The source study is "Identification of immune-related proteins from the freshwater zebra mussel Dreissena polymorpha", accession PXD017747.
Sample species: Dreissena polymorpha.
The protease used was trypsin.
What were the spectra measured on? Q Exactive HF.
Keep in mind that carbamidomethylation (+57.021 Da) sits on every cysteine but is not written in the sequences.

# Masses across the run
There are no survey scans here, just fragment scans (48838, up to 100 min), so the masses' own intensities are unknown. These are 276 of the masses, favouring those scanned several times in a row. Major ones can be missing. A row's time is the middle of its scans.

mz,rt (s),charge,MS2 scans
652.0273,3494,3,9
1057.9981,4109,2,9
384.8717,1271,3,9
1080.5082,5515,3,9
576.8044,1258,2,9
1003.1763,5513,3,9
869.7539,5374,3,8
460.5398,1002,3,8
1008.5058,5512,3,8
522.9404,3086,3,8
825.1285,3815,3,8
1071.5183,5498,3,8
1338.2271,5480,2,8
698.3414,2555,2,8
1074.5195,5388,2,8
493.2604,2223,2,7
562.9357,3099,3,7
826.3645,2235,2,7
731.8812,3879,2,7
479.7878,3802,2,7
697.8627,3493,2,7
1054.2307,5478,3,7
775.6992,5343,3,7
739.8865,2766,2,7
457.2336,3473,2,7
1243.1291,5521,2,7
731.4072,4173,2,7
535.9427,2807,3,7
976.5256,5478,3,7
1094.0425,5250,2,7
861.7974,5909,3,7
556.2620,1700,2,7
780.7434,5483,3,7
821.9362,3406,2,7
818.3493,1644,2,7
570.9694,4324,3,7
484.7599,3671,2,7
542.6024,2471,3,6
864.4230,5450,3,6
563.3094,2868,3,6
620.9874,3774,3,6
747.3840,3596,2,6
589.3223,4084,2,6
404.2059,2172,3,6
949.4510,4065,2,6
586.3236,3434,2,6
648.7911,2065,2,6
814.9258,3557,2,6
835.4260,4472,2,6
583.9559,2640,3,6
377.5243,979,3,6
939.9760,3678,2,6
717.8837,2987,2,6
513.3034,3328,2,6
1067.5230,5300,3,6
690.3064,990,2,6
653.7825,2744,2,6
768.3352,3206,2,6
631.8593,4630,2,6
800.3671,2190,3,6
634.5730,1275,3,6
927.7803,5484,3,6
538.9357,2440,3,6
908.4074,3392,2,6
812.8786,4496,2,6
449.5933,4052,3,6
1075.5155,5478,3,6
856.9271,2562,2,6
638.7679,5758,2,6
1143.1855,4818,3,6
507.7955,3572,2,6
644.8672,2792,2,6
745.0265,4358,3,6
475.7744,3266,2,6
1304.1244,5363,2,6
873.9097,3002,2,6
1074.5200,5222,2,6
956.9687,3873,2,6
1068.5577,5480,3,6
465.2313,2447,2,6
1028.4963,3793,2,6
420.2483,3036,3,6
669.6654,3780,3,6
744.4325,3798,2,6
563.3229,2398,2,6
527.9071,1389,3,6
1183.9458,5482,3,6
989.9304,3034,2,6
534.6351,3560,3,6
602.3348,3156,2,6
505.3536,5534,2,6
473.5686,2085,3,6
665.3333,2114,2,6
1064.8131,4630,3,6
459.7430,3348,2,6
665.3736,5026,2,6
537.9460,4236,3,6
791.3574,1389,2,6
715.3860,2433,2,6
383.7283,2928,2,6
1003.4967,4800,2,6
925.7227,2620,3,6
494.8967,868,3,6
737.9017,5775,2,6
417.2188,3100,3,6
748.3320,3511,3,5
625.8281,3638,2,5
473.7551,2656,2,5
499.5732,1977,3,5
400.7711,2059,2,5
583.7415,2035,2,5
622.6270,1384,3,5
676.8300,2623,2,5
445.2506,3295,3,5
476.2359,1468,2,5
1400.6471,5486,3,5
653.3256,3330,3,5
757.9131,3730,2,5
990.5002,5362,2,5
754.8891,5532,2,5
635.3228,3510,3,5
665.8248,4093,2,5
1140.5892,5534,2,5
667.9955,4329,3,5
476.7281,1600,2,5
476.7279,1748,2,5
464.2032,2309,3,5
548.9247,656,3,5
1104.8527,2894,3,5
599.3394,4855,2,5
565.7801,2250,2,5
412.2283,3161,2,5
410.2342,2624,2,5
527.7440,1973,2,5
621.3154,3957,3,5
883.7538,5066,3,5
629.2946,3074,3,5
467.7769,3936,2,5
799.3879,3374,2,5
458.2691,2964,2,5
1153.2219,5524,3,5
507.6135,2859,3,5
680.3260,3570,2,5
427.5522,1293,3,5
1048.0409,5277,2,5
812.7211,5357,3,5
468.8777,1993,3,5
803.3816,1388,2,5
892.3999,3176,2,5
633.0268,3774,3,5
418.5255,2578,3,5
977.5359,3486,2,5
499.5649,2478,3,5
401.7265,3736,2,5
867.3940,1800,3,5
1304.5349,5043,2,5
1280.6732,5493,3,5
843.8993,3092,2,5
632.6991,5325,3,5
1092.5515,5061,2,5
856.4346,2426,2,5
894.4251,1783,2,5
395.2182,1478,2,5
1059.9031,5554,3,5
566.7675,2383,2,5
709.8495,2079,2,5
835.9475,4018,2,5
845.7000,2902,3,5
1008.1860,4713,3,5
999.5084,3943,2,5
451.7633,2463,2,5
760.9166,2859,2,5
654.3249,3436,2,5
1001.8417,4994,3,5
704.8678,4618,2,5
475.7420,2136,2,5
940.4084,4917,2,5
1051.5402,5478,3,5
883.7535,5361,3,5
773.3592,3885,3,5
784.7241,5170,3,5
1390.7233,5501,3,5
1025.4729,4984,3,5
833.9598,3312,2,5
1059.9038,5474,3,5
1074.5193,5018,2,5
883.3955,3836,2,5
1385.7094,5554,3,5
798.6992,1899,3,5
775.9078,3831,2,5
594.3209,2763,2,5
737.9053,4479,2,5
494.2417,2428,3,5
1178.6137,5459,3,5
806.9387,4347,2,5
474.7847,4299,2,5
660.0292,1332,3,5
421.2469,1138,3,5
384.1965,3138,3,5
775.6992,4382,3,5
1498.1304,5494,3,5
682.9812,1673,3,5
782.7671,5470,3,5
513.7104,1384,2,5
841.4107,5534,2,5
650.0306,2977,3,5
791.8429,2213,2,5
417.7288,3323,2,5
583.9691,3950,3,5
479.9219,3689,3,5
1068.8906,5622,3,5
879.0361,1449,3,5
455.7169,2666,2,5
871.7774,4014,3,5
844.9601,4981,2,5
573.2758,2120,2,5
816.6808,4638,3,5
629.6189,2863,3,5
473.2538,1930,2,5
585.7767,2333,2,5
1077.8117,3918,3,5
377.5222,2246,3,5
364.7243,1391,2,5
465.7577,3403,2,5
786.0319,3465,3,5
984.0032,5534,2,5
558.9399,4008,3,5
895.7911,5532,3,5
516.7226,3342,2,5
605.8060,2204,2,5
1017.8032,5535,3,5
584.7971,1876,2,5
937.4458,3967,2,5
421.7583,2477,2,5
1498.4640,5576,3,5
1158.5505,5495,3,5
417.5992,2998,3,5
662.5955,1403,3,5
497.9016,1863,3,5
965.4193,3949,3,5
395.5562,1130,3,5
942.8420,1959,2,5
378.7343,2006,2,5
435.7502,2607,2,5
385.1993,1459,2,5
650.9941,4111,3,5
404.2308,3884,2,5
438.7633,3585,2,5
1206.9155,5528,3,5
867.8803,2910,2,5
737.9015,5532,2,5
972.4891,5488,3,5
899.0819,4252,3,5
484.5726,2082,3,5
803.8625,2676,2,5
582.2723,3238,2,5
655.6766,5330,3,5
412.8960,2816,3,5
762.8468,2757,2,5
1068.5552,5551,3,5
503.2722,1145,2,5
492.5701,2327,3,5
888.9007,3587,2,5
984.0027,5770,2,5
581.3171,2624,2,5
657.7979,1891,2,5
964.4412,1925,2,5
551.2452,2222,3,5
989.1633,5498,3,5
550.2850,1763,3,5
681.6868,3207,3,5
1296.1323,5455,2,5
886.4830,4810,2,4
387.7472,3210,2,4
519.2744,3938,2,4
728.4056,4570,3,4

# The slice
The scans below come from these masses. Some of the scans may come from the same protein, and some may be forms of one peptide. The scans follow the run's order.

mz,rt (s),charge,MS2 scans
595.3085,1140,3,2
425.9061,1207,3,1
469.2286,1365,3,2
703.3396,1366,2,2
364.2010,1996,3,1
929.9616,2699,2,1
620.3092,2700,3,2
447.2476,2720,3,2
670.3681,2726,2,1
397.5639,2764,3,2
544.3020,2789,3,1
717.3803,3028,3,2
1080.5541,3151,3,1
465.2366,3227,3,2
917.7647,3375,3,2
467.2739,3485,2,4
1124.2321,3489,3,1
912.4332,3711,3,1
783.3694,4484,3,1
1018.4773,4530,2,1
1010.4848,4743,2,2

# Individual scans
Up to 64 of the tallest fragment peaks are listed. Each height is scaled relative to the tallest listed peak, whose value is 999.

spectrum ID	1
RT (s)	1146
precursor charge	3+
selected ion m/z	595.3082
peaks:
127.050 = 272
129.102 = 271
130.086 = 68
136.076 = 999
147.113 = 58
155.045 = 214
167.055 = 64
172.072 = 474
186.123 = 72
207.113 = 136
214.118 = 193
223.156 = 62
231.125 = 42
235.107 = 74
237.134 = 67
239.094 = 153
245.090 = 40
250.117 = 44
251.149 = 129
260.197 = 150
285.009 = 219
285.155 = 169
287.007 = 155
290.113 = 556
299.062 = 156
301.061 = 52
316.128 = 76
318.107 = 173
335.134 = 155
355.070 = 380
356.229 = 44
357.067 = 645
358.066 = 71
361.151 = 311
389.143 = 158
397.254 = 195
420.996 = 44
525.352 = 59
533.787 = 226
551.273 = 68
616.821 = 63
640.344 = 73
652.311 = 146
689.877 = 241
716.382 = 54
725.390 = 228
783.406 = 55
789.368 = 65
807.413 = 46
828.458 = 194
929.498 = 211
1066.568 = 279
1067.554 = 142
Proposed peptides:
* GNYAVNVHTSSEKHIK (99%)
Protein: Filamin-A (DPMN_032751, A0A9D4RKE0)
Ion assignments: 147.113 y1+, 260.197 y2+, 397.254 y3+, 525.352 y4+, 828.458 y7+, 929.498 y8+, 1066.568 y9+, 533.787 y9++, 640.344 y11++, 689.877 y12++, 725.390 y13++, 172.072 b2+, 335.134 b3+, 129.102 y1-H2O+, 130.086 y1-NH3+, 716.382 y13-H2O++, 155.045 b2-NH3+, 318.107 b3-NH3+, 389.143 b4-NH3+, 186.123 internal-VN-CO, 207.113 internal-YA-CO, 214.118 internal-VN, 223.156 internal-HI-CO, 235.107 internal-YA, 237.134 internal-VH, 251.149 internal-HI, 285.155 internal-AVN, 136.076 immonium Y

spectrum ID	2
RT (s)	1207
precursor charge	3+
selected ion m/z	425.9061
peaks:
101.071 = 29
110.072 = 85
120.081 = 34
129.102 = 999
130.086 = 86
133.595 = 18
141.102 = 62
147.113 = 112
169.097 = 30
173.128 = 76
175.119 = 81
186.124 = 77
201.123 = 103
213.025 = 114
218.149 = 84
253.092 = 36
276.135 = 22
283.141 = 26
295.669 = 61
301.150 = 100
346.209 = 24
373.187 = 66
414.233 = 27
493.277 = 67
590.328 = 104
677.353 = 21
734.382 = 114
Proposed peptides:
* GKDIKGSPFQAK (99%)
Protein: Filamin-A (DPMN_032751, A0A9D4RKE0)
Ion assignments: 147.113 y1+, 218.149 y2+, 346.209 y3+, 493.277 y4+, 590.328 y5+, 295.669 y5++, 677.353 y6+, 734.382 y7+, 186.124 b2+, 301.150 b3+, 414.233 b4+, 129.102 y1-H2O+, 130.086 y1-NH3+, 201.123 y2-NH3+, 169.097 b2-NH3+, 283.141 b3-H2O+, 276.135 internal-FQ, 373.187 internal-PFQ, 101.071 immonium Q, 120.081 immonium F

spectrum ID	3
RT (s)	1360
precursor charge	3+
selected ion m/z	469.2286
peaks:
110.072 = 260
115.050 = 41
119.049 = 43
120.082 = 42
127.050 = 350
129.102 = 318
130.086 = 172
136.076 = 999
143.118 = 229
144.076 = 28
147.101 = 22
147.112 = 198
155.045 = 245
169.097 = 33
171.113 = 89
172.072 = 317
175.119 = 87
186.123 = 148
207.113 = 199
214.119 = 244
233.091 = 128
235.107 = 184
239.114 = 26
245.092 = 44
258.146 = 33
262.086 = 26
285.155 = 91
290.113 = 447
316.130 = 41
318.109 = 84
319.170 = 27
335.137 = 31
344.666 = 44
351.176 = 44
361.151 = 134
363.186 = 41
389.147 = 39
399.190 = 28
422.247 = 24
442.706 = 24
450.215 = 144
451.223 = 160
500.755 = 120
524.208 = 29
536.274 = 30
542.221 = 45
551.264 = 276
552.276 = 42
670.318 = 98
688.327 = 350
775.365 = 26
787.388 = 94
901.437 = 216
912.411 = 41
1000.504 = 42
Relative to scan 1, this peptide measures about 378.24 Da lighter. Recurring here: that scan's b2+, b3+ and y1+. Moved by the same mass, divided by the ion's charge: that scan's y7+ to 450.215 (y4+ here), y8+ to 551.264 (y5+ here), y9+ to 688.327 (y6+ here), y9++ to 344.666 (y6++ here), y11++ to 451.223 (y8++ here).
Proposed peptides:
* GNYAVNVHTSSEK (99%)
Protein: Filamin-A (DPMN_032751, A0A9D4RKE0)
Ion assignments: 147.112 y1+, 363.186 y3+, 450.215 y4+, 551.264 y5+, 688.327 y6+, 344.666 y6++, 787.388 y7+, 901.437 y8+, 451.223 y8++, 1000.504 y9+, 500.755 y9++, 536.274 y10++, 172.072 b2+, 335.137 b3+, 129.102 y1-H2O+, 130.086 y1-NH3+, 258.146 y2-H2O+, 670.318 y6-H2O+, 442.706 y8-NH3++, 155.045 b2-NH3+, 318.109 b3-NH3+, 389.147 b4-NH3+, 144.076 a2+, 143.118 internal-AV-CO, 171.113 internal-AV, 186.123 internal-VN-CO, 207.113 internal-YA-CO, 214.119 internal-VN, 235.107 internal-YA, 239.114 internal-HT, 285.155 internal-AVN, 351.176 internal-NVH, 110.072 immonium H, 136.076 immonium Y

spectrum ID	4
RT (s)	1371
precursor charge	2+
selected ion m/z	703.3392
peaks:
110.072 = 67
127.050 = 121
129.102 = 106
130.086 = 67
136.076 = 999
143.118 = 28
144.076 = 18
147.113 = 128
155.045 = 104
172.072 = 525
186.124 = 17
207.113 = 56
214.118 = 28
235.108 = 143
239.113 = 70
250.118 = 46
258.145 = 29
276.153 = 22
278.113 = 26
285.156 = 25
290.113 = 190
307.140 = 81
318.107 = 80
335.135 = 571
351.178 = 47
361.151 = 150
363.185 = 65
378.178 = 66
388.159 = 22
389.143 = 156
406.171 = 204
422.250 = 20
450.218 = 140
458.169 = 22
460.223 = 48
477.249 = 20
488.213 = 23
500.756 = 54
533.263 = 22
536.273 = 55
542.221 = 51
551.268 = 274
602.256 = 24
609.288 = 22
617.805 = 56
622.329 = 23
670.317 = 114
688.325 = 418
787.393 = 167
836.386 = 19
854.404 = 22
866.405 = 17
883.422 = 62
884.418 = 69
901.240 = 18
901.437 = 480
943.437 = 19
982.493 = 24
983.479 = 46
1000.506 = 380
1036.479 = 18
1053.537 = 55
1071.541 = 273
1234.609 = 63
The same neutral mass as scan 3, in a different charge state and at about the same time. The peaks in common include that scan's y4+, y5+, y6+, y7+, y8+, y9+, y9++ and y10++.
Proposed peptides:
* GNYAVNVHTSSEK (99%)
Protein: Filamin-A (DPMN_032751, A0A9D4RKE0)
Ion assignments: 147.113 y1+, 276.153 y2+, 363.185 y3+, 450.218 y4+, 551.268 y5+, 688.325 y6+, 787.393 y7+, 901.437 y8+, 1000.506 y9+, 500.756 y9++, 1071.541 y10+, 536.273 y10++, 1234.609 y11+, 617.805 y11++, 172.072 b2+, 335.135 b3+, 406.171 b4+, 129.102 y1-H2O+, 130.086 y1-NH3+, 258.145 y2-H2O+, 533.263 y5-H2O+, 670.317 y6-H2O+, 883.422 y8-H2O+, 884.418 y8-NH3+, 982.493 y9-H2O+, 983.479 y9-NH3+, 1053.537 y10-H2O+, 609.288 y11-NH3++, 155.045 b2-NH3+, 318.107 b3-NH3+, 388.159 b4-H2O+, 389.143 b4-NH3+, 488.213 b5-NH3+, 602.256 b6-NH3+, 144.076 a2+, 307.140 a3+, 378.178 a4+, 186.124 internal-VN-CO, 207.113 internal-YA-CO, 214.118 internal-VN, 235.108 internal-YA, 239.113 internal-HT, 250.118 internal-NY-CO, 278.113 internal-NY, 285.156 internal-AVN, 351.178 internal-NVH, 110.072 immonium H, 136.076 immonium Y

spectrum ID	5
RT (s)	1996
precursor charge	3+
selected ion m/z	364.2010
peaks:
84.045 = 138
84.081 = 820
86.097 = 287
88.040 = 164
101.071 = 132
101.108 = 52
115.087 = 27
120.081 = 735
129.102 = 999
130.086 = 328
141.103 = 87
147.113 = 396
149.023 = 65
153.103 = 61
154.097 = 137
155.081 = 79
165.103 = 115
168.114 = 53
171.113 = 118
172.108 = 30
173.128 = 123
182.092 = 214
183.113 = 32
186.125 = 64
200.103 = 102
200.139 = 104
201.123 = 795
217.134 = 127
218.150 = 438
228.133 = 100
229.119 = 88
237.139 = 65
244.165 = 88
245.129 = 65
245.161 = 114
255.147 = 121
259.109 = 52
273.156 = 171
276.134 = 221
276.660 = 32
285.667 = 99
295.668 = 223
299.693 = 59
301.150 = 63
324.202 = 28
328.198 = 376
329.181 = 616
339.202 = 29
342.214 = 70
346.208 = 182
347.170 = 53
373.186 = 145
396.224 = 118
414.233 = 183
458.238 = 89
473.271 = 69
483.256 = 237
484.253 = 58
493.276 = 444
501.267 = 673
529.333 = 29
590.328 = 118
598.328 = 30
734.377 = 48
Against scan 2, this peptide measures about 185.12 Da lighter. Shared peaks include that scan's y1+, y2+, y3+, y4+, y5+, y5++ and y7+. Shifted by that mass: scan 2's b4+ to 229.119 (b2+ here).
Proposed peptides:
* DIKGSPFQAK (99%)
Protein: Filamin-A (DPMN_032751, A0A9D4RKE0)
Ion assignments: 147.113 y1+, 218.150 y2+, 346.208 y3+, 493.276 y4+, 590.328 y5+, 295.668 y5++, 734.377 y7+, 229.119 b2+, 414.233 b4+, 501.267 b5+, 129.102 y1-H2O+, 130.086 y1-NH3+, 200.139 y2-H2O+, 328.198 y3-H2O+, 329.181 y3-NH3+, 339.202 b3-H2O+, 396.224 b4-H2O+, 483.256 b5-H2O+, 88.040 a1+, 201.123 a2+, 473.271 a5+, 172.108 internal-QA-CO, 186.125 internal-KG, 200.103 internal-QA, 217.134 internal-PF-CO, 245.129 internal-PF, 255.147 internal-KGS-H2O, 273.156 internal-KGS, 276.134 internal-FQ, 347.170 internal-FQA, 373.186 internal-PFQ, 84.045 immonium Q-NH3, 84.081 immonium K-NH3, 86.097 immonium L/I, 101.071 immonium Q, 101.108 immonium K, 120.081 immonium F

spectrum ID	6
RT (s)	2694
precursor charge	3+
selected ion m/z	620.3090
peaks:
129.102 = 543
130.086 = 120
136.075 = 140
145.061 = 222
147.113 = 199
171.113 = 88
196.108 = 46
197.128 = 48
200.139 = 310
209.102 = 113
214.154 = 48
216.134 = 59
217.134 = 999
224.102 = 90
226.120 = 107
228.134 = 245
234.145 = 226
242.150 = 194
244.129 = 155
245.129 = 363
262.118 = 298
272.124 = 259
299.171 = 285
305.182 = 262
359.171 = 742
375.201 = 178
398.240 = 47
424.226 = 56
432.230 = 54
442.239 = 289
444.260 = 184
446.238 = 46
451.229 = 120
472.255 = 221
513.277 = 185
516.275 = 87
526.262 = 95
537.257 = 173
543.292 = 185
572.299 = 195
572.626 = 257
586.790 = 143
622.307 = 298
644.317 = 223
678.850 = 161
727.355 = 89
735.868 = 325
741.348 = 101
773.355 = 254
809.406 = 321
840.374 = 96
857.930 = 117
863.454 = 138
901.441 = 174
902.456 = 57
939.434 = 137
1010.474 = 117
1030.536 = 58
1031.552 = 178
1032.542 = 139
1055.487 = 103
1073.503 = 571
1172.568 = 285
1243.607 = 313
Proposed peptides:
* GSPFNIAVGDKEMAHASK (99%)
Protein: Filamin-A (DPMN_032751, A0A9D4RKE0)
Ion assignments: 147.113 y1+, 234.145 y2+, 305.182 y3+, 442.239 y4+, 513.277 y5+, 644.317 y6+, 773.355 y7+, 451.229 y8++, 1073.503 y10+, 537.257 y10++, 1172.568 y11+, 586.790 y11++, 1243.607 y12+, 622.307 y12++, 678.850 y13++, 735.868 y14++, 809.406 y15++, 857.930 y16++, 145.061 b2+, 129.102 y1-H2O+, 130.086 y1-NH3+, 216.134 y2-H2O+, 424.226 y4-H2O+, 1055.487 y10-H2O+, 727.355 y14-NH3++, 224.102 b3-H2O+, 171.113 internal-AV, 200.139 internal-NI-CO, 209.102 internal-AH, 217.134 internal-PF-CO, 228.134 internal-NI, 244.129 internal-DK, 245.129 internal-PF, 262.118 internal-FN, 272.124 internal-VGD, 299.171 internal-NIA, 359.171 internal-PFN, 375.201 internal-FNI, 398.240 internal-NIAV, 446.238 internal-FNIA, 472.255 internal-PFNI, 543.292 internal-PFNIA

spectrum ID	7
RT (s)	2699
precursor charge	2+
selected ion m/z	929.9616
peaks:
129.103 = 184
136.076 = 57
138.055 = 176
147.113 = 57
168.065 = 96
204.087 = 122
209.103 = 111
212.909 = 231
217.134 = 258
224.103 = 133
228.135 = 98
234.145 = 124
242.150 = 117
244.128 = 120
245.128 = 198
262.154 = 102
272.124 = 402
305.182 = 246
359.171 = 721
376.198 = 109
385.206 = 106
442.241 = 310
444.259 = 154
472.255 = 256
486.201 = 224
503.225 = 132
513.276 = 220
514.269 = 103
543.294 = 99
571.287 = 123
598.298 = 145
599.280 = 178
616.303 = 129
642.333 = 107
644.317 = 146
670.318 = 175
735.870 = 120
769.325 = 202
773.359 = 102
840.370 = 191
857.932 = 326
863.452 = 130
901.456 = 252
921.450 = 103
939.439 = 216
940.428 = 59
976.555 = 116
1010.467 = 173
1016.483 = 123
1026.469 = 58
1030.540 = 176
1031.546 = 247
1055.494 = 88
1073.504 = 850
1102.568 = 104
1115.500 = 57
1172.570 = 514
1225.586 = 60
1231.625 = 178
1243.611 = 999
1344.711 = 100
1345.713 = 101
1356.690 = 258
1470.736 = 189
Same neutral mass as scan 6, at another charge and at about the same time. The peaks in common include that scan's y5+, y6+, y7+, y10+, y11+, y12+, y14++ and y16++.
Proposed peptides:
* GSPFNIAVGDKEMAHASK (99%)
Protein: Filamin-A (DPMN_032751, A0A9D4RKE0)
Ion assignments: 147.113 y1+, 234.145 y2+, 305.182 y3+, 442.241 y4+, 513.276 y5+, 644.317 y6+, 773.359 y7+, 901.456 y8+, 1016.483 y9+, 1073.504 y10+, 1172.570 y11+, 1243.611 y12+, 1356.690 y13+, 1470.736 y14+, 735.870 y14++, 857.932 y16++, 503.225 b5+, 616.303 b6+, 129.103 y1-H2O+, 1055.494 y10-H2O+, 224.103 b3-H2O+, 486.201 b5-NH3+, 598.298 b6-H2O+, 599.280 b6-NH3+, 670.318 b7-NH3+, 921.450 parent-NH3++, 209.103 internal-AH, 217.134 internal-PF-CO, 228.135 internal-NI, 244.128 internal-DK, 245.128 internal-PF, 272.124 internal-VGD, 359.171 internal-PFN, 472.255 internal-PFNI, 543.294 internal-PFNIA

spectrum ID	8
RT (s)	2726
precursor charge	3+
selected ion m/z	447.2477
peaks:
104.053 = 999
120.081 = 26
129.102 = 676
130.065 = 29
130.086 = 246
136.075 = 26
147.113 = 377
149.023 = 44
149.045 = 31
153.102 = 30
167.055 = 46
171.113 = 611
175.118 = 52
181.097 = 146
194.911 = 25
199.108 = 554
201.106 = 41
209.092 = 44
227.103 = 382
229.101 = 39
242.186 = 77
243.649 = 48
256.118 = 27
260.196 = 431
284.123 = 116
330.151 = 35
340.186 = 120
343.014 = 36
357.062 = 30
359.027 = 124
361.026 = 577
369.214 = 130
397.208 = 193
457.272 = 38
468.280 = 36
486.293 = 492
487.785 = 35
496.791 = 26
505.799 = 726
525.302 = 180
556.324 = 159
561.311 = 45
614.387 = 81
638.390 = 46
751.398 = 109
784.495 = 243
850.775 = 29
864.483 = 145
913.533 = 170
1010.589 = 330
Proposed peptides:
* MPTPEGLKPEIK (99%)
Protein: Filamin-A (DPMN_032751, A0A9D4RKE0)
Ion assignments: 147.113 y1+, 260.196 y2+, 486.293 y4+, 243.649 y4++, 614.387 y5+, 784.495 y7+, 913.533 y8+, 457.272 y8++, 1010.589 y9+, 505.799 y9++, 556.324 y10++, 229.101 b2+, 330.151 b3+, 129.102 y1-H2O+, 130.086 y1-NH3+, 242.186 y2-H2O+, 468.280 y4-H2O+, 496.791 y9-H2O++, 201.106 a2+, 171.113 internal-GL, 181.097 internal-PT-H2O, 199.108 internal-PT, 209.092 internal-PE-H2O, 227.103 internal-PE, 284.123 internal-PEG, 340.186 internal-PEI, 397.208 internal-PEGL, 525.302 internal-PEGLK, 104.053 immonium M

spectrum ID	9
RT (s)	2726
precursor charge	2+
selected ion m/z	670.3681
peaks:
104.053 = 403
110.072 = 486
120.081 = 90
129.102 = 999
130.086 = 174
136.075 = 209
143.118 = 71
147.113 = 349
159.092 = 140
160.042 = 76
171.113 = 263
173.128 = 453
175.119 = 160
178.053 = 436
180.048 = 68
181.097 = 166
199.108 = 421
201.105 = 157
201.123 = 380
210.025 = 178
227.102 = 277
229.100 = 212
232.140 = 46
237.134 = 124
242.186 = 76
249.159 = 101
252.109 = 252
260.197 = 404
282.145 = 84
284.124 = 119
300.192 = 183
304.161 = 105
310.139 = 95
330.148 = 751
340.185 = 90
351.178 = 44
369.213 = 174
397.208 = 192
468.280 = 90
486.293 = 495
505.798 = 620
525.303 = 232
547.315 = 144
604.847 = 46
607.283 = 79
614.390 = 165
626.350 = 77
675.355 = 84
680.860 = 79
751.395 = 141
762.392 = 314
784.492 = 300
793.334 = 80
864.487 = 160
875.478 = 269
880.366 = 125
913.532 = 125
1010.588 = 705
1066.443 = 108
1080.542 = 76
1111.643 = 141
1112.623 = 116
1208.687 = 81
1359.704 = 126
The same neutral mass as scan 8, in a different charge state and at about the same time. The peaks in common include that scan's y1+, y2+, y4+, y5+, y7+, y8+, y9+ and y9++.
Proposed peptides:
* MPTPEGLKPEIK (99%)
Protein: Filamin-A (DPMN_032751, A0A9D4RKE0)
Ion assignments: 147.113 y1+, 260.197 y2+, 486.293 y4+, 614.390 y5+, 784.492 y7+, 913.532 y8+, 1010.588 y9+, 505.798 y9++, 1111.643 y10+, 1208.687 y11+, 604.847 y11++, 229.100 b2+, 330.148 b3+, 1080.542 b10+, 129.102 y1-H2O+, 130.086 y1-NH3+, 242.186 y2-H2O+, 468.280 y4-H2O+, 547.315 y10-H2O++, 201.105 a2+, 284.124 internal-PEG, 340.185 internal-PEI, 397.208 internal-PEGL, 525.303 internal-PEGLK, 104.053 immonium M
Another precursor seems to contribute: SIVVHNPDGSKLSCAVIGR (3+, m/z 670.36): 175.119 y1+, 201.123 b2+, 232.140 y2+, 300.192 b3+, 762.392 y7+, 875.478 y8+, 1359.704 y13+

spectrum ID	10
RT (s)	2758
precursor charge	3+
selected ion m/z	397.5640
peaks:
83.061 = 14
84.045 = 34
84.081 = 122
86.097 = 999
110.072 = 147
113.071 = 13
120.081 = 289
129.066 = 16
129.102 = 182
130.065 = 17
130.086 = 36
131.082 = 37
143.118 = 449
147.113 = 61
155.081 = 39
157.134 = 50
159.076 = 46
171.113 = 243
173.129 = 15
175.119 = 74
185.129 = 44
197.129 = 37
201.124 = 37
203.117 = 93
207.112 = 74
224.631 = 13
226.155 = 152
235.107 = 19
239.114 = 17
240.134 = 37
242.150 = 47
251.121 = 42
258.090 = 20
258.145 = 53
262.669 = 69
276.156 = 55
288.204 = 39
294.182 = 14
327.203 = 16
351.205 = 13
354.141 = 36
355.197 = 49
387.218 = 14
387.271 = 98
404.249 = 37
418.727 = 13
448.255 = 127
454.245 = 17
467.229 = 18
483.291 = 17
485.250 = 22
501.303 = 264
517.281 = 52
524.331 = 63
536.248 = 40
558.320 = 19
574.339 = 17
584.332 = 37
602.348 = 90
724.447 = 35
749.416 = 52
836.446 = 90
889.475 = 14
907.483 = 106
Proposed peptides:
* LGIASFTPKEK (99%)
Protein: Filamin-A (DPMN_032751, A0A9D4RKE0)
Ion assignments: 147.113 y1+, 276.156 y2+, 404.249 y3+, 501.303 y4+, 602.348 y5+, 749.416 y6+, 836.446 y7+, 418.727 y7++, 907.483 y8+, 454.245 y8++, 171.113 b2+, 129.102 y1-H2O+, 130.086 y1-NH3+, 258.145 y2-H2O+, 387.218 y3-NH3+, 483.291 y4-H2O+, 242.150 y4-H2O++, 584.332 y5-H2O+, 889.475 y8-H2O+, 143.118 a2+, 131.082 internal-AS-CO, 157.134 internal-IA-CO, 159.076 internal-AS, 185.129 internal-IA, 207.112 internal-SF-CO, 226.155 internal-PK, 235.107 internal-SF, 327.203 internal-TPK, 355.197 internal-PKE, 84.045 immonium E-H2O, 84.081 immonium K-NH3, 86.097 immonium L/I, 120.081 immonium F

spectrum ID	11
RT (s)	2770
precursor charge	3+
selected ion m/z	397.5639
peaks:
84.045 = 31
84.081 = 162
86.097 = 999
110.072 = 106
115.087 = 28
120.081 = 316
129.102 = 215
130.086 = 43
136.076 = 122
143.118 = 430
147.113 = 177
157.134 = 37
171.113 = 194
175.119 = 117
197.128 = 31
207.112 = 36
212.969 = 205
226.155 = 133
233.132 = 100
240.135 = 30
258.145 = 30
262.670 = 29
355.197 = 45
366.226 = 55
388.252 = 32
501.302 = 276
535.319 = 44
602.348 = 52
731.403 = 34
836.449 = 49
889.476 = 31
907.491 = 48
Same precursor as scan 10 and at about the same time. The peaks in common include that scan's b2+, y1+, y4+, y5+, y7+ and y8+.
Proposed peptides:
* LGIASFTPKEK (99%)
Protein: Filamin-A (DPMN_032751, A0A9D4RKE0)
Ion assignments: 147.113 y1+, 501.302 y4+, 602.348 y5+, 836.449 y7+, 907.491 y8+, 171.113 b2+, 129.102 y1-H2O+, 130.086 y1-NH3+, 258.145 y2-H2O+, 731.403 y6-H2O+, 889.476 y8-H2O+, 143.118 a2+, 226.155 internal-PK, 355.197 internal-PKE, 84.045 immonium E-H2O, 84.081 immonium K-NH3, 86.097 immonium L/I, 120.081 immonium F

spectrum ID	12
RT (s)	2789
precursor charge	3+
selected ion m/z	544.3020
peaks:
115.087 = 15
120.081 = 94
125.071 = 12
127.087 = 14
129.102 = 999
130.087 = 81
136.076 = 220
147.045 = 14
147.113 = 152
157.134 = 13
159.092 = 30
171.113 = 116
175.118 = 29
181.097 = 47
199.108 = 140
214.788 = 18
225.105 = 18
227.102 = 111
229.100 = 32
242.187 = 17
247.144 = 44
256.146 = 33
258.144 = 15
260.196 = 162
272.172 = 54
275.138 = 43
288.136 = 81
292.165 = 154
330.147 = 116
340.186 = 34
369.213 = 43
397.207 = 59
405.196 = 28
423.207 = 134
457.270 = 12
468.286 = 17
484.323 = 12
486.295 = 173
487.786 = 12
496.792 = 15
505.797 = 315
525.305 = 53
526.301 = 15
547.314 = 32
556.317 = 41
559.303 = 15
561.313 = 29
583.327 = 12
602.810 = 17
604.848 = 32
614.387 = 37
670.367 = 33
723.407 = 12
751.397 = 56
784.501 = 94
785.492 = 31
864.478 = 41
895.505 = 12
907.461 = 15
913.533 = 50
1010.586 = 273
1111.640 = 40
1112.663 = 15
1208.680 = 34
Compared with scan 9, the neutral mass is about 291.16 Da heavier. The peaks in common include that scan's y4+, y5+, y8+, y9+, y9++, y10+, y11+ and y11++.
Proposed peptides:
* YKMPTPEGLKPEIK (99%)
Protein: Filamin-A (DPMN_032751, A0A9D4RKE0)
Ion assignments: 147.113 y1+, 260.196 y2+, 486.295 y4+, 614.387 y5+, 913.533 y8+, 457.270 y8++, 1010.586 y9+, 505.797 y9++, 1111.640 y10+, 556.317 y10++, 1208.680 y11+, 604.848 y11++, 670.367 y12++, 292.165 b2+, 423.207 b3+, 129.102 y1-H2O+, 130.087 y1-NH3+, 242.187 y2-H2O+, 468.286 y4-H2O+, 496.792 y9-H2O++, 547.314 y10-H2O++, 275.138 b2-NH3+, 405.196 b3-H2O+, 171.113 internal-GL, 181.097 internal-PT-H2O, 199.108 internal-PT, 227.102 internal-PE, 229.100 internal-MP, 330.147 internal-MPT, 340.186 internal-PEI, 397.207 internal-PEGL, 525.305 internal-PEGLK, 136.076 immonium Y

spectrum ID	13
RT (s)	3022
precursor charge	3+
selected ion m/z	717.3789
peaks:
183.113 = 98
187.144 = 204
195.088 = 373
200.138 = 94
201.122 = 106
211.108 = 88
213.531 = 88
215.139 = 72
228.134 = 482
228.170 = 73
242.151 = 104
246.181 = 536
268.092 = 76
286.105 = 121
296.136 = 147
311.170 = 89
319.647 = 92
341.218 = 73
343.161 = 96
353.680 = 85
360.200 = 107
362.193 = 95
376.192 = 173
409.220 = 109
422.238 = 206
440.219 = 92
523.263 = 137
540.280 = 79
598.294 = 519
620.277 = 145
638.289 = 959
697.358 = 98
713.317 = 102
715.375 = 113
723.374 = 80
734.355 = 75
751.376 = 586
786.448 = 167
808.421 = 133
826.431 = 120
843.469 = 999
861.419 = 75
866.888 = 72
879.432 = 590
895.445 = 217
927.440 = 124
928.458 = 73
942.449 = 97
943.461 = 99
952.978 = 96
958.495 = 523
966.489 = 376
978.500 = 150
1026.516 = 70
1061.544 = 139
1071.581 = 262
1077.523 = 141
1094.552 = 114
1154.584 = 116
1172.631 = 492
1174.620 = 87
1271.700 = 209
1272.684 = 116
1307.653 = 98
Proposed peptides:
* HGTLNDIQVTIDGPARTDVK (99%)
Protein: Filamin-A (DPMN_032751, A0A9D4RKE0)
Ion assignments: 246.181 y2+, 786.448 y7+, 843.469 y8+, 422.238 y8++, 958.495 y9+, 1071.581 y10+, 1172.631 y11+, 1271.700 y12+, 195.088 b2+, 296.136 b3+, 409.220 b4+, 523.263 b5+, 638.289 b6+, 319.647 b6++, 751.376 b7+, 376.192 b7++, 879.432 b8+, 440.219 b8++, 978.500 b9+, 540.280 b10++, 1307.653 b12+, 952.978 b18++, 228.170 y2-H2O+, 620.277 b6-H2O+, 734.355 b7-NH3+, 861.419 b8-H2O+, 1061.544 b10-H2O+, 1174.620 b11-H2O+, 183.113 internal-VT-H2O, 187.144 internal-TL-CO, 201.122 internal-VT, 215.139 internal-TL, 242.151 internal-IQ, 343.161 internal-LND
Another precursor seems to contribute: LNIQASGPYSSVAK (2+, m/z 717.88): 228.134 b2+, 341.218 b3+, 808.421 y8+, 966.489 y10+, 1094.552 y11+

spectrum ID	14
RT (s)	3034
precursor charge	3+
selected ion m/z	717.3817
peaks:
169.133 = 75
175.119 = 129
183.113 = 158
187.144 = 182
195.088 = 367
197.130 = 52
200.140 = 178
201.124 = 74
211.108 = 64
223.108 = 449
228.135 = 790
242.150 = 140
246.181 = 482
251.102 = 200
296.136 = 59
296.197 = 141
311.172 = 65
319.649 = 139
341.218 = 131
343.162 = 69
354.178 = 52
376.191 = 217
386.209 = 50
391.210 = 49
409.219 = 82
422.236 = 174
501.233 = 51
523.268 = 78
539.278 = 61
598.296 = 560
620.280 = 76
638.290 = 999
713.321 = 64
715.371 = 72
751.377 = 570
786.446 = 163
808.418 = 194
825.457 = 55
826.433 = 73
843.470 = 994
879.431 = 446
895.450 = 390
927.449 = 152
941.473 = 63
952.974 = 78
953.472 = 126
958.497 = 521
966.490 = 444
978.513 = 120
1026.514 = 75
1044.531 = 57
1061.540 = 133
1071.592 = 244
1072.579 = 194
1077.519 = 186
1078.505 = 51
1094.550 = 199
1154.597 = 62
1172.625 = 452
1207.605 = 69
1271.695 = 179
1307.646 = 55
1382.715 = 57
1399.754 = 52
The same precursor as scan 13 and at about the same time. Shared peaks include that scan's y2+, y7+, y8+, y8++, y9+, y10+, y11+ and y12+.
Proposed peptides:
* HGTLNDIQVTIDGPARTDVK (99%)
Protein: Filamin-A (DPMN_032751, A0A9D4RKE0)
Ion assignments: 246.181 y2+, 786.446 y7+, 843.470 y8+, 422.236 y8++, 958.497 y9+, 1071.592 y10+, 1172.625 y11+, 1271.695 y12+, 1399.754 y13+, 195.088 b2+, 296.136 b3+, 409.219 b4+, 523.268 b5+, 638.290 b6+, 319.649 b6++, 751.377 b7+, 376.191 b7++, 879.431 b8+, 978.513 b9+, 1307.646 b12+, 952.974 b18++, 825.457 y8-H2O+, 826.433 y8-NH3+, 941.473 y9-NH3+, 1382.715 y13-NH3+, 391.210 b4-H2O+, 620.280 b6-H2O+, 1061.540 b10-H2O+, 183.113 internal-VT-H2O, 201.124 internal-VT, 242.150 internal-IQ, 343.162 internal-LND, 953.472 b18++ M+1
Another precursor seems to contribute: LNIQASGPYSSVAK (2+, m/z 717.88): 228.135 b2+, 341.218 b3+, 808.418 y8+, 895.450 y9+, 966.490 y10+, 1094.550 y11+

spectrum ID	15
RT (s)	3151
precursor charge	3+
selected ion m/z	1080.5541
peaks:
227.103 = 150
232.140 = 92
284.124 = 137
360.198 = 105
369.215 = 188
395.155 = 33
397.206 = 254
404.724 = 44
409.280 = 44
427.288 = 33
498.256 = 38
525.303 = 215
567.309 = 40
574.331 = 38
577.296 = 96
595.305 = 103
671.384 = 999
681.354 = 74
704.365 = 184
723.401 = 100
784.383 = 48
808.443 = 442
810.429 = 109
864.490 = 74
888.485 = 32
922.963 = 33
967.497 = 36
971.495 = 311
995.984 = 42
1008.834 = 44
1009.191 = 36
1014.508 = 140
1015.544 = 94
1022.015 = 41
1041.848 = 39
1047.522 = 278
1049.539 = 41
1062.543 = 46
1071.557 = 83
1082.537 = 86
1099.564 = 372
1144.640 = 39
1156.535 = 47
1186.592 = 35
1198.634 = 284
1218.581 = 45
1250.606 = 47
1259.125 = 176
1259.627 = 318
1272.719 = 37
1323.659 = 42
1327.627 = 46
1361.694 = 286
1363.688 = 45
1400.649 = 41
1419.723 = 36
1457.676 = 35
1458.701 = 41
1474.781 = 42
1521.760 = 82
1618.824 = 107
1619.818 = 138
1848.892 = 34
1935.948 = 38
Proposed peptides:
* PTPEGLKPEIKDNSDGSIYVQYHPTIQGR (99%)
Protein: Filamin-A (DPMN_032751, A0A9D4RKE0)
Ion assignments: 232.140 y2+, 360.198 y3+, 574.331 y5+, 671.384 y6+, 808.443 y7+, 404.724 y7++, 971.495 y8+, 1099.564 y9+, 1198.634 y10+, 1361.694 y11+, 681.354 y11++, 1474.781 y12+, 1618.824 y14+, 1259.125 y22++, 1014.508 y27+++, 595.305 b6+, 723.401 b7+, 1082.537 y9-NH3+, 1250.606 y22-NH3++, 577.296 b6-H2O+, 1062.543 b20-NH3++, 567.309 a6+, 227.103 internal-PE, 284.124 internal-PEG, 397.206 internal-PEGL, 525.303 internal-PEGLK, 1259.627 y22++ M+1, 1619.818 y14+ M+1

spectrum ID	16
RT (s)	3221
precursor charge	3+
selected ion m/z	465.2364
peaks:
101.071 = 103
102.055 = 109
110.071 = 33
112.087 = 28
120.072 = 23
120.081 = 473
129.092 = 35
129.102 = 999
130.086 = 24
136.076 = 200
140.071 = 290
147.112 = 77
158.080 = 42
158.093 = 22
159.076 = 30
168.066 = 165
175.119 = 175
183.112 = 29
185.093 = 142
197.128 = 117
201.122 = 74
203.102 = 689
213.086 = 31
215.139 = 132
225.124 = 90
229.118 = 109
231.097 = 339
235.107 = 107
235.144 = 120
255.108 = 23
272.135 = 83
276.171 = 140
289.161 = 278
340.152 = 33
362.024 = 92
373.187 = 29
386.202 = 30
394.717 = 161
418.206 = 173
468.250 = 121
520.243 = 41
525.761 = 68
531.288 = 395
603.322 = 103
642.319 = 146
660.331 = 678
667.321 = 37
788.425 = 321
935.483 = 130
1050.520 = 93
Proposed peptides:
* TELDFKELENR (99%)
Protein: Filamin-A (DPMN_032751, A0A9D4RKE0)
Ion assignments: 175.119 y1+, 289.161 y2+, 418.206 y3+, 531.288 y4+, 660.331 y5+, 788.425 y6+, 394.717 y6++, 468.250 y7++, 1050.520 y8+, 525.761 y8++, 231.097 b2+, 158.093 y1-NH3+, 272.135 y2-NH3+, 642.319 y5-H2O+, 386.202 y6-NH3++, 213.086 b2-H2O+, 203.102 a2+, 201.122 internal-LD-CO, 229.118 internal-LD, 276.171 internal-FK, 520.243 internal-DFKE, 102.055 immonium E, 112.087 immonium R-NH3, 120.081 immonium F

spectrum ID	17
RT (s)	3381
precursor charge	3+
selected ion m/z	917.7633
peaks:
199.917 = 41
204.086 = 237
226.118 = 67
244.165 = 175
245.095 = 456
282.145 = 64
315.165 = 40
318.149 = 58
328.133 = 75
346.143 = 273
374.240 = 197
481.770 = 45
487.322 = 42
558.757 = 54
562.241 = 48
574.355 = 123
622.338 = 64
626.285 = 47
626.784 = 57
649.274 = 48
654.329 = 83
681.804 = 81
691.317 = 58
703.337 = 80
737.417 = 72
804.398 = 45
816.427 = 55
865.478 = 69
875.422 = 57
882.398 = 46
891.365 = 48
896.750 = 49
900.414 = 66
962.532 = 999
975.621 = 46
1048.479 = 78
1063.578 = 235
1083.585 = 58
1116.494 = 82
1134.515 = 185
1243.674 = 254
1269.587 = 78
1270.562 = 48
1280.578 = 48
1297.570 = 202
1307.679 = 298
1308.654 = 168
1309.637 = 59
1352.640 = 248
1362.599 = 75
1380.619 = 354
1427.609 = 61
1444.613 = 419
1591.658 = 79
Proposed peptides:
* ENKGDRAEFSYM[+15.9949]PM[+15.9949]TPGAYSINIK (90%)
Protein: Filamin-A (DPMN_032751, A0A9D4RKE0)
Ion assignments: 374.240 y3+, 487.322 y4+, 244.165 y4++, 574.355 y5+, 737.417 y6+, 865.478 y8+, 962.532 y9+, 481.770 y9++, 1063.578 y10+, 1307.679 y12+, 654.329 y12++, 900.414 b8+, 1134.515 b10+, 1297.570 b11+, 1444.613 b12+, 1243.674 y12-CH4SO+, 622.338 y12-CH4SO++, 882.398 b8-H2O+, 1116.494 b10-H2O+, 558.757 b10-H2O++, 1380.619 b12-CH4SO+, 1269.587 a11+, 226.118 internal-PGA, 245.095 internal-M[+15.9949]P, 315.165 internal-SIN, 328.133 internal-PM[+15.9949]T-H2O, 346.143 internal-PM[+15.9949]T

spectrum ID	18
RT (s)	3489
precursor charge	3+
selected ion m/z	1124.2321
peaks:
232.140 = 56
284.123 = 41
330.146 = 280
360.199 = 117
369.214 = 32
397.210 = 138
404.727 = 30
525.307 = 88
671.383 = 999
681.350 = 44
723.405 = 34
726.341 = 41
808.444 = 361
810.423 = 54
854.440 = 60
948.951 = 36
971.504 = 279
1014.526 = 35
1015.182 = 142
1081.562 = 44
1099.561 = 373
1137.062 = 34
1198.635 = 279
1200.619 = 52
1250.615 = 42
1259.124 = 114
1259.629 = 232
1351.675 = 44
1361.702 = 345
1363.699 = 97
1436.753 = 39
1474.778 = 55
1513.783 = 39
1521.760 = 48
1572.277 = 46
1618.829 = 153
Compared with scan 15, this peptide measures about 131.03 Da heavier. Shared peaks include that scan's y8+, y9+, y10+, y11+, y11++, y12+, y14+ and y22++. Shifted by that mass: scan 15's b6+ to 726.341 (b7+ here), b7+ to 854.440 (b8+ here).
Proposed peptides:
* MPTPEGLKPEIKDNSDGSIYVQYHPTIQGR (90%)
Protein: Filamin-A (DPMN_032751, A0A9D4RKE0)
Ion assignments: 232.140 y2+, 360.199 y3+, 671.383 y6+, 808.444 y7+, 404.727 y7++, 971.504 y8+, 1099.561 y9+, 1198.635 y10+, 1361.702 y11+, 681.350 y11++, 1474.778 y12+, 1618.829 y14+, 1259.124 y22++, 330.146 b3+, 726.341 b7+, 854.440 b8+, 1436.753 b13+, 948.951 b18++, 1081.562 y9-H2O+, 1137.062 y20-H2O++, 1250.615 y22-NH3++, 284.123 internal-PEG, 397.210 internal-PEGL, 1259.629 y22++ M+1

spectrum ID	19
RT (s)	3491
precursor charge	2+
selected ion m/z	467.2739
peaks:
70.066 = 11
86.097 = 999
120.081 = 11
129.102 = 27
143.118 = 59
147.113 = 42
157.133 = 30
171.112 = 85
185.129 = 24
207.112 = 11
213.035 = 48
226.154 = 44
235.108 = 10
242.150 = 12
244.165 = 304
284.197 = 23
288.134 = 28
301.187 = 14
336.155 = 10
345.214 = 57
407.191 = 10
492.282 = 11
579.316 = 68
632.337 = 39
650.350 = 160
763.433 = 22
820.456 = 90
Against scan 11, the neutral mass is about 257.14 Da lighter. The peaks in common include that scan's b2+ and y1+. Moved by the same mass: scan 11's y4+ to 244.165 (y2+ here), y5+ to 345.214 (y3+ here), y7+ to 579.316 (y5+ here), y8+ to 650.350 (y6+ here).
Proposed peptides:
* LGIASFTPK (99%)
Protein: Filamin-A (DPMN_032751, A0A9D4RKE0)
Ion assignments: 147.113 y1+, 244.165 y2+, 345.214 y3+, 492.282 y4+, 579.316 y5+, 650.350 y6+, 763.433 y7+, 820.456 y8+, 171.112 b2+, 284.197 b3+, 129.102 y1-H2O+, 226.154 y2-H2O+, 632.337 y6-H2O+, 143.118 a2+, 157.133 internal-IA-CO, 185.129 internal-IA, 207.112 internal-SF-CO, 235.108 internal-SF, 242.150 internal-GIA, 336.155 internal-SFT, 407.191 internal-ASFT, 70.066 immonium P, 86.097 immonium L/I, 120.081 immonium F

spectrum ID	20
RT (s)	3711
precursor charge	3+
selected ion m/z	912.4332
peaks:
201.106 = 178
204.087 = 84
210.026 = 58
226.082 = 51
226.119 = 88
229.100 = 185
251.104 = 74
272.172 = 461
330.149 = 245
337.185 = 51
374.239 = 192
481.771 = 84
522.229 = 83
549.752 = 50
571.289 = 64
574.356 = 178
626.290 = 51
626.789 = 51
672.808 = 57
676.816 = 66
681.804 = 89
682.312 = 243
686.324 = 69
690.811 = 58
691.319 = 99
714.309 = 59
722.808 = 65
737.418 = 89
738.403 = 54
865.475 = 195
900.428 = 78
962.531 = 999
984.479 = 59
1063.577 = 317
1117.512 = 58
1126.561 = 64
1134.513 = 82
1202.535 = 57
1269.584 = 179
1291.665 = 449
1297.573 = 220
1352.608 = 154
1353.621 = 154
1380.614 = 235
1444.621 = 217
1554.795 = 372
Relative to scan 17, this peptide measures about 15.99 Da lighter. Recurring here: that scan's b12+, y3+, y5+, y6+, y8+, y9+, y9++ and y10+. Moved by the same mass: that scan's y12+ to 1291.665.
Proposed peptides:
* ENKGDRAEFSYM[+15.9949]PMTPGAYSINIK (90%)
Protein: Filamin-A (DPMN_032751, A0A9D4RKE0)
Ion assignments: 374.239 y3+, 574.356 y5+, 737.418 y6+, 865.475 y8+, 962.531 y9+, 481.771 y9++, 1063.577 y10+, 1291.665 y12+, 900.428 b8+, 1134.513 b10+, 1297.573 b11+, 1444.621 b12+, 722.808 b12++, 226.082 b2-H2O+, 1380.614 b12-CH4SO+, 714.309 b12-NH3++, 1269.584 a11+, 201.106 internal-PM-CO, 226.119 internal-PGA, 229.100 internal-PM, 251.104 internal-SY, 330.149 internal-PMT

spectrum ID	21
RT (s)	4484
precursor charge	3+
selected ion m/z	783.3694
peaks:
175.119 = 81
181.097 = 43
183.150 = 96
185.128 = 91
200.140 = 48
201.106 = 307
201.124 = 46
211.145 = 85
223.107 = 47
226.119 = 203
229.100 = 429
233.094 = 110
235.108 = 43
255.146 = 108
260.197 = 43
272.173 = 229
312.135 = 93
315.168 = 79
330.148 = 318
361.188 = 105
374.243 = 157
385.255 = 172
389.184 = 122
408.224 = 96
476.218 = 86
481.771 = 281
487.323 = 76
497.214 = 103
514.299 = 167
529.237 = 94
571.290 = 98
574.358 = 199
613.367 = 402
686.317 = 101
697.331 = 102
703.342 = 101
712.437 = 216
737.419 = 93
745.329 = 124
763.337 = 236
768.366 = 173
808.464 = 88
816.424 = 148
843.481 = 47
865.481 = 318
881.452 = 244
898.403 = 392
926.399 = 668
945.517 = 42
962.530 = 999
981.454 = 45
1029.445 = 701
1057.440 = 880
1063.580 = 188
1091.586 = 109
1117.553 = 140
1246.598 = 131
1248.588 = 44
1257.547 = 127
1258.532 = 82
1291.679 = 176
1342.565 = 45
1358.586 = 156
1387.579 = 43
Relative to scan 20, this peptide measures about 387.19 Da lighter. Recurring here: that scan's y3+, y5+, y6+, y8+, y9+, y9++, y10+ and y12+. Moved by the same mass: scan 20's b12+ to 1057.440 (b9+ here).
Proposed peptides:
* GDRAEFSYMPMTPGAYSINIK (90%)
Protein: Filamin-A (DPMN_032751, A0A9D4RKE0)
Ion assignments: 260.197 y2+, 374.243 y3+, 487.323 y4+, 574.358 y5+, 737.419 y6+, 808.464 y7+, 865.481 y8+, 962.530 y9+, 481.771 y9++, 1063.580 y10+, 1291.679 y12+, 529.237 b5+, 763.337 b7+, 926.399 b8+, 1057.440 b9+, 945.517 y9-NH3+, 703.342 y13-NH3++, 312.135 b3-NH3+, 330.148 b6-NH3++, 745.329 b7-H2O+, 898.403 a8+, 1029.445 a9+, 201.106 internal-MP-CO, 201.124 internal-SI, 226.119 internal-PGA, 229.100 internal-MP, 233.094 internal-MT, 235.108 internal-FS, 315.168 internal-SIN, 389.184 internal-PGAY, 476.218 internal-PGAYS

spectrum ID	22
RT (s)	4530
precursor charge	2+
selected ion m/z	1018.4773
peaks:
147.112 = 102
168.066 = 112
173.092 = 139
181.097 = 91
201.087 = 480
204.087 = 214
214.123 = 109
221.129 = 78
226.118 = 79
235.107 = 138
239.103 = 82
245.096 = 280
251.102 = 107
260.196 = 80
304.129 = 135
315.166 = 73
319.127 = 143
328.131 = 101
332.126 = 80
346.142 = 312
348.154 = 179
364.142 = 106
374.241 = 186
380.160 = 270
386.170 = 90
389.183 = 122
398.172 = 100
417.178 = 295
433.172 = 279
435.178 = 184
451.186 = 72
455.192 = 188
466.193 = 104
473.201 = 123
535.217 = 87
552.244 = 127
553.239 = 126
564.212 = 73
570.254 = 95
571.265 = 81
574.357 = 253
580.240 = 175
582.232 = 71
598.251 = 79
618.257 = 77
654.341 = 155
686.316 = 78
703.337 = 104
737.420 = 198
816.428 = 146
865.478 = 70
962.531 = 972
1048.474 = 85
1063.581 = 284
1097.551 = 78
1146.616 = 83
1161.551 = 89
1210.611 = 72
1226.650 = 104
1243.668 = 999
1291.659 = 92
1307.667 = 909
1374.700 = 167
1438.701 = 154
Relative to scan 20, this peptide measures about 699.34 Da lighter. Recurring here: scan 20's y3+, y5+, y6+, y8+, y9+ and y10+. Shifted by that mass: that scan's b8+ to 201.087 (b2+ here).
Proposed peptides:
* AEFSYMPM[+15.9949]TPGAYSINIK (99%)
Protein: Filamin-A (DPMN_032751, A0A9D4RKE0)
Ion assignments: 147.112 y1+, 260.196 y2+, 374.241 y3+, 574.357 y5+, 737.420 y6+, 865.478 y8+, 962.531 y9+, 1063.581 y10+, 1210.611 y11+, 1307.667 y12+, 654.341 y12++, 1438.701 y13+, 201.087 b2+, 348.154 b3+, 598.251 b5+, 1146.616 y11-CH4SO+, 1243.668 y12-CH4SO+, 1374.700 y13-CH4SO+, 417.178 b4-H2O+, 580.240 b5-H2O+, 173.092 a2+, 570.254 a5+, 226.118 internal-PGA, 235.107 internal-FS, 245.096 internal-PM[+15.9949], 251.102 internal-SY, 315.166 internal-SIN, 328.131 internal-PM[+15.9949]T-H2O, 346.142 internal-PM[+15.9949]T, 380.160 internal-FSY-H2O, 389.183 internal-PGAY, 398.172 internal-FSY

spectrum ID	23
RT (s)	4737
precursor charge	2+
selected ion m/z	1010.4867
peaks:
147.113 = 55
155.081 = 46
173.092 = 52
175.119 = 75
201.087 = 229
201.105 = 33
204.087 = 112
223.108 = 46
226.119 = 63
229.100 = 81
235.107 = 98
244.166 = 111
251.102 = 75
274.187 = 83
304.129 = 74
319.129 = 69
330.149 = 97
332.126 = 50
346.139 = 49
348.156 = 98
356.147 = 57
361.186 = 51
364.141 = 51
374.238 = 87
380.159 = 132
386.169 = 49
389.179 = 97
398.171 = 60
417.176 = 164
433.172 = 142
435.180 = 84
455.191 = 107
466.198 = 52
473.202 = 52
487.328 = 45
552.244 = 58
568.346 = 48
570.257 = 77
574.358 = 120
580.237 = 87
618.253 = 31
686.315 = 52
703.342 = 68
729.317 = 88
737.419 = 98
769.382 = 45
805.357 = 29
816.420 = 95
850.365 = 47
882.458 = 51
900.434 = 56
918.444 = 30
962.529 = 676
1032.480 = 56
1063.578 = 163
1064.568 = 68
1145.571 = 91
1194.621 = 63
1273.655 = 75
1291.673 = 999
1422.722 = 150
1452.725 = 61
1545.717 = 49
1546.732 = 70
Against scan 22, this peptide measures about 15.98 Da lighter. Recurring here: that scan's b2+, b3+, y1+, y3+, y5+, y6+, y9+ and y10+. Shifted by that mass: scan 22's y11+ to 1194.621, y12+ to 1291.673, y13+ to 1422.722.
Proposed peptides:
* AEFSYMPMTPGAYSINIK (99%)
Protein: Filamin-A (DPMN_032751, A0A9D4RKE0)
Ion assignments: 147.113 y1+, 374.238 y3+, 487.328 y4+, 574.358 y5+, 737.419 y6+, 962.529 y9+, 1063.578 y10+, 1194.621 y11+, 1291.673 y12+, 1422.722 y13+, 201.087 b2+, 348.156 b3+, 1273.655 y12-H2O+, 703.342 y13-NH3++, 330.149 b3-H2O+, 417.176 b4-H2O+, 580.237 b5-H2O+, 173.092 a2+, 155.081 internal-PG, 201.105 internal-MP-CO, 223.108 internal-SY-CO, 226.119 internal-PGA, 229.100 internal-MP, 235.107 internal-FS, 251.102 internal-SY, 380.159 internal-FSY-H2O, 389.179 internal-PGAY, 398.171 internal-FSY

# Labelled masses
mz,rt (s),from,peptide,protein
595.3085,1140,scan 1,GNYAVNVHTSSEKHIK,Filamin-A (A0A9D4RKE0)
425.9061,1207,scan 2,GKDIKGSPFQAK,Filamin-A (A0A9D4RKE0)
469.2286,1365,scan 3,GNYAVNVHTSSEK,Filamin-A (A0A9D4RKE0)
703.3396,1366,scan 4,GNYAVNVHTSSEK,Filamin-A (A0A9D4RKE0)
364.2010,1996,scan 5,DIKGSPFQAK,Filamin-A (A0A9D4RKE0)
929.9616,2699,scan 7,GSPFNIAVGDKEMAHASK,Filamin-A (A0A9D4RKE0)
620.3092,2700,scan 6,GSPFNIAVGDKEMAHASK,Filamin-A (A0A9D4RKE0)
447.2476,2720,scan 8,MPTPEGLKPEIK,Filamin-A (A0A9D4RKE0)
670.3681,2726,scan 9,MPTPEGLKPEIK,Filamin-A (A0A9D4RKE0)
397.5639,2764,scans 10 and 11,LGIASFTPKEK,Filamin-A (A0A9D4RKE0)
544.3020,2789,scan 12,YKMPTPEGLKPEIK,Filamin-A (A0A9D4RKE0)
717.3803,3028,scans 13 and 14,HGTLNDIQVTIDGPARTDVK,Filamin-A (A0A9D4RKE0)
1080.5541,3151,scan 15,PTPEGLKPEIKDNSDGSIYVQYHPTIQGR,Filamin-A (A0A9D4RKE0)
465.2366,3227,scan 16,TELDFKELENR,Filamin-A (A0A9D4RKE0)
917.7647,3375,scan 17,ENKGDRAEFSYM[+15.9949]PM[+15.9949]TPGAYSINIK,Filamin-A (A0A9D4RKE0)
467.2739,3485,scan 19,LGIASFTPK,Filamin-A (A0A9D4RKE0)
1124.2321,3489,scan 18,MPTPEGLKPEIKDNSDGSIYVQYHPTIQGR,Filamin-A (A0A9D4RKE0)
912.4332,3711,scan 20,ENKGDRAEFSYM[+15.9949]PMTPGAYSINIK,Filamin-A (A0A9D4RKE0)
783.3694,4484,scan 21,GDRAEFSYMPMTPGAYSINIK,Filamin-A (A0A9D4RKE0)
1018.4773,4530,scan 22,AEFSYMPM[+15.9949]TPGAYSINIK,Filamin-A (A0A9D4RKE0)
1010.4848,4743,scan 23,AEFSYMPMTPGAYSINIK,Filamin-A (A0A9D4RKE0)

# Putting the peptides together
- Scans 1, 2, 3, 4, 5, 6, 7, 8, 9, 10, 11, 12, 13, 14, 15, 16, 17, 18, 19, 20, 21, 22 and 23: 16 peptides of Filamin-A (DPMN_032751, A0A9D4RKE0). These scans cover residues 16-47, 100-119, 121-144, 147-158, 213-257 and 297-307 of its 916 residues.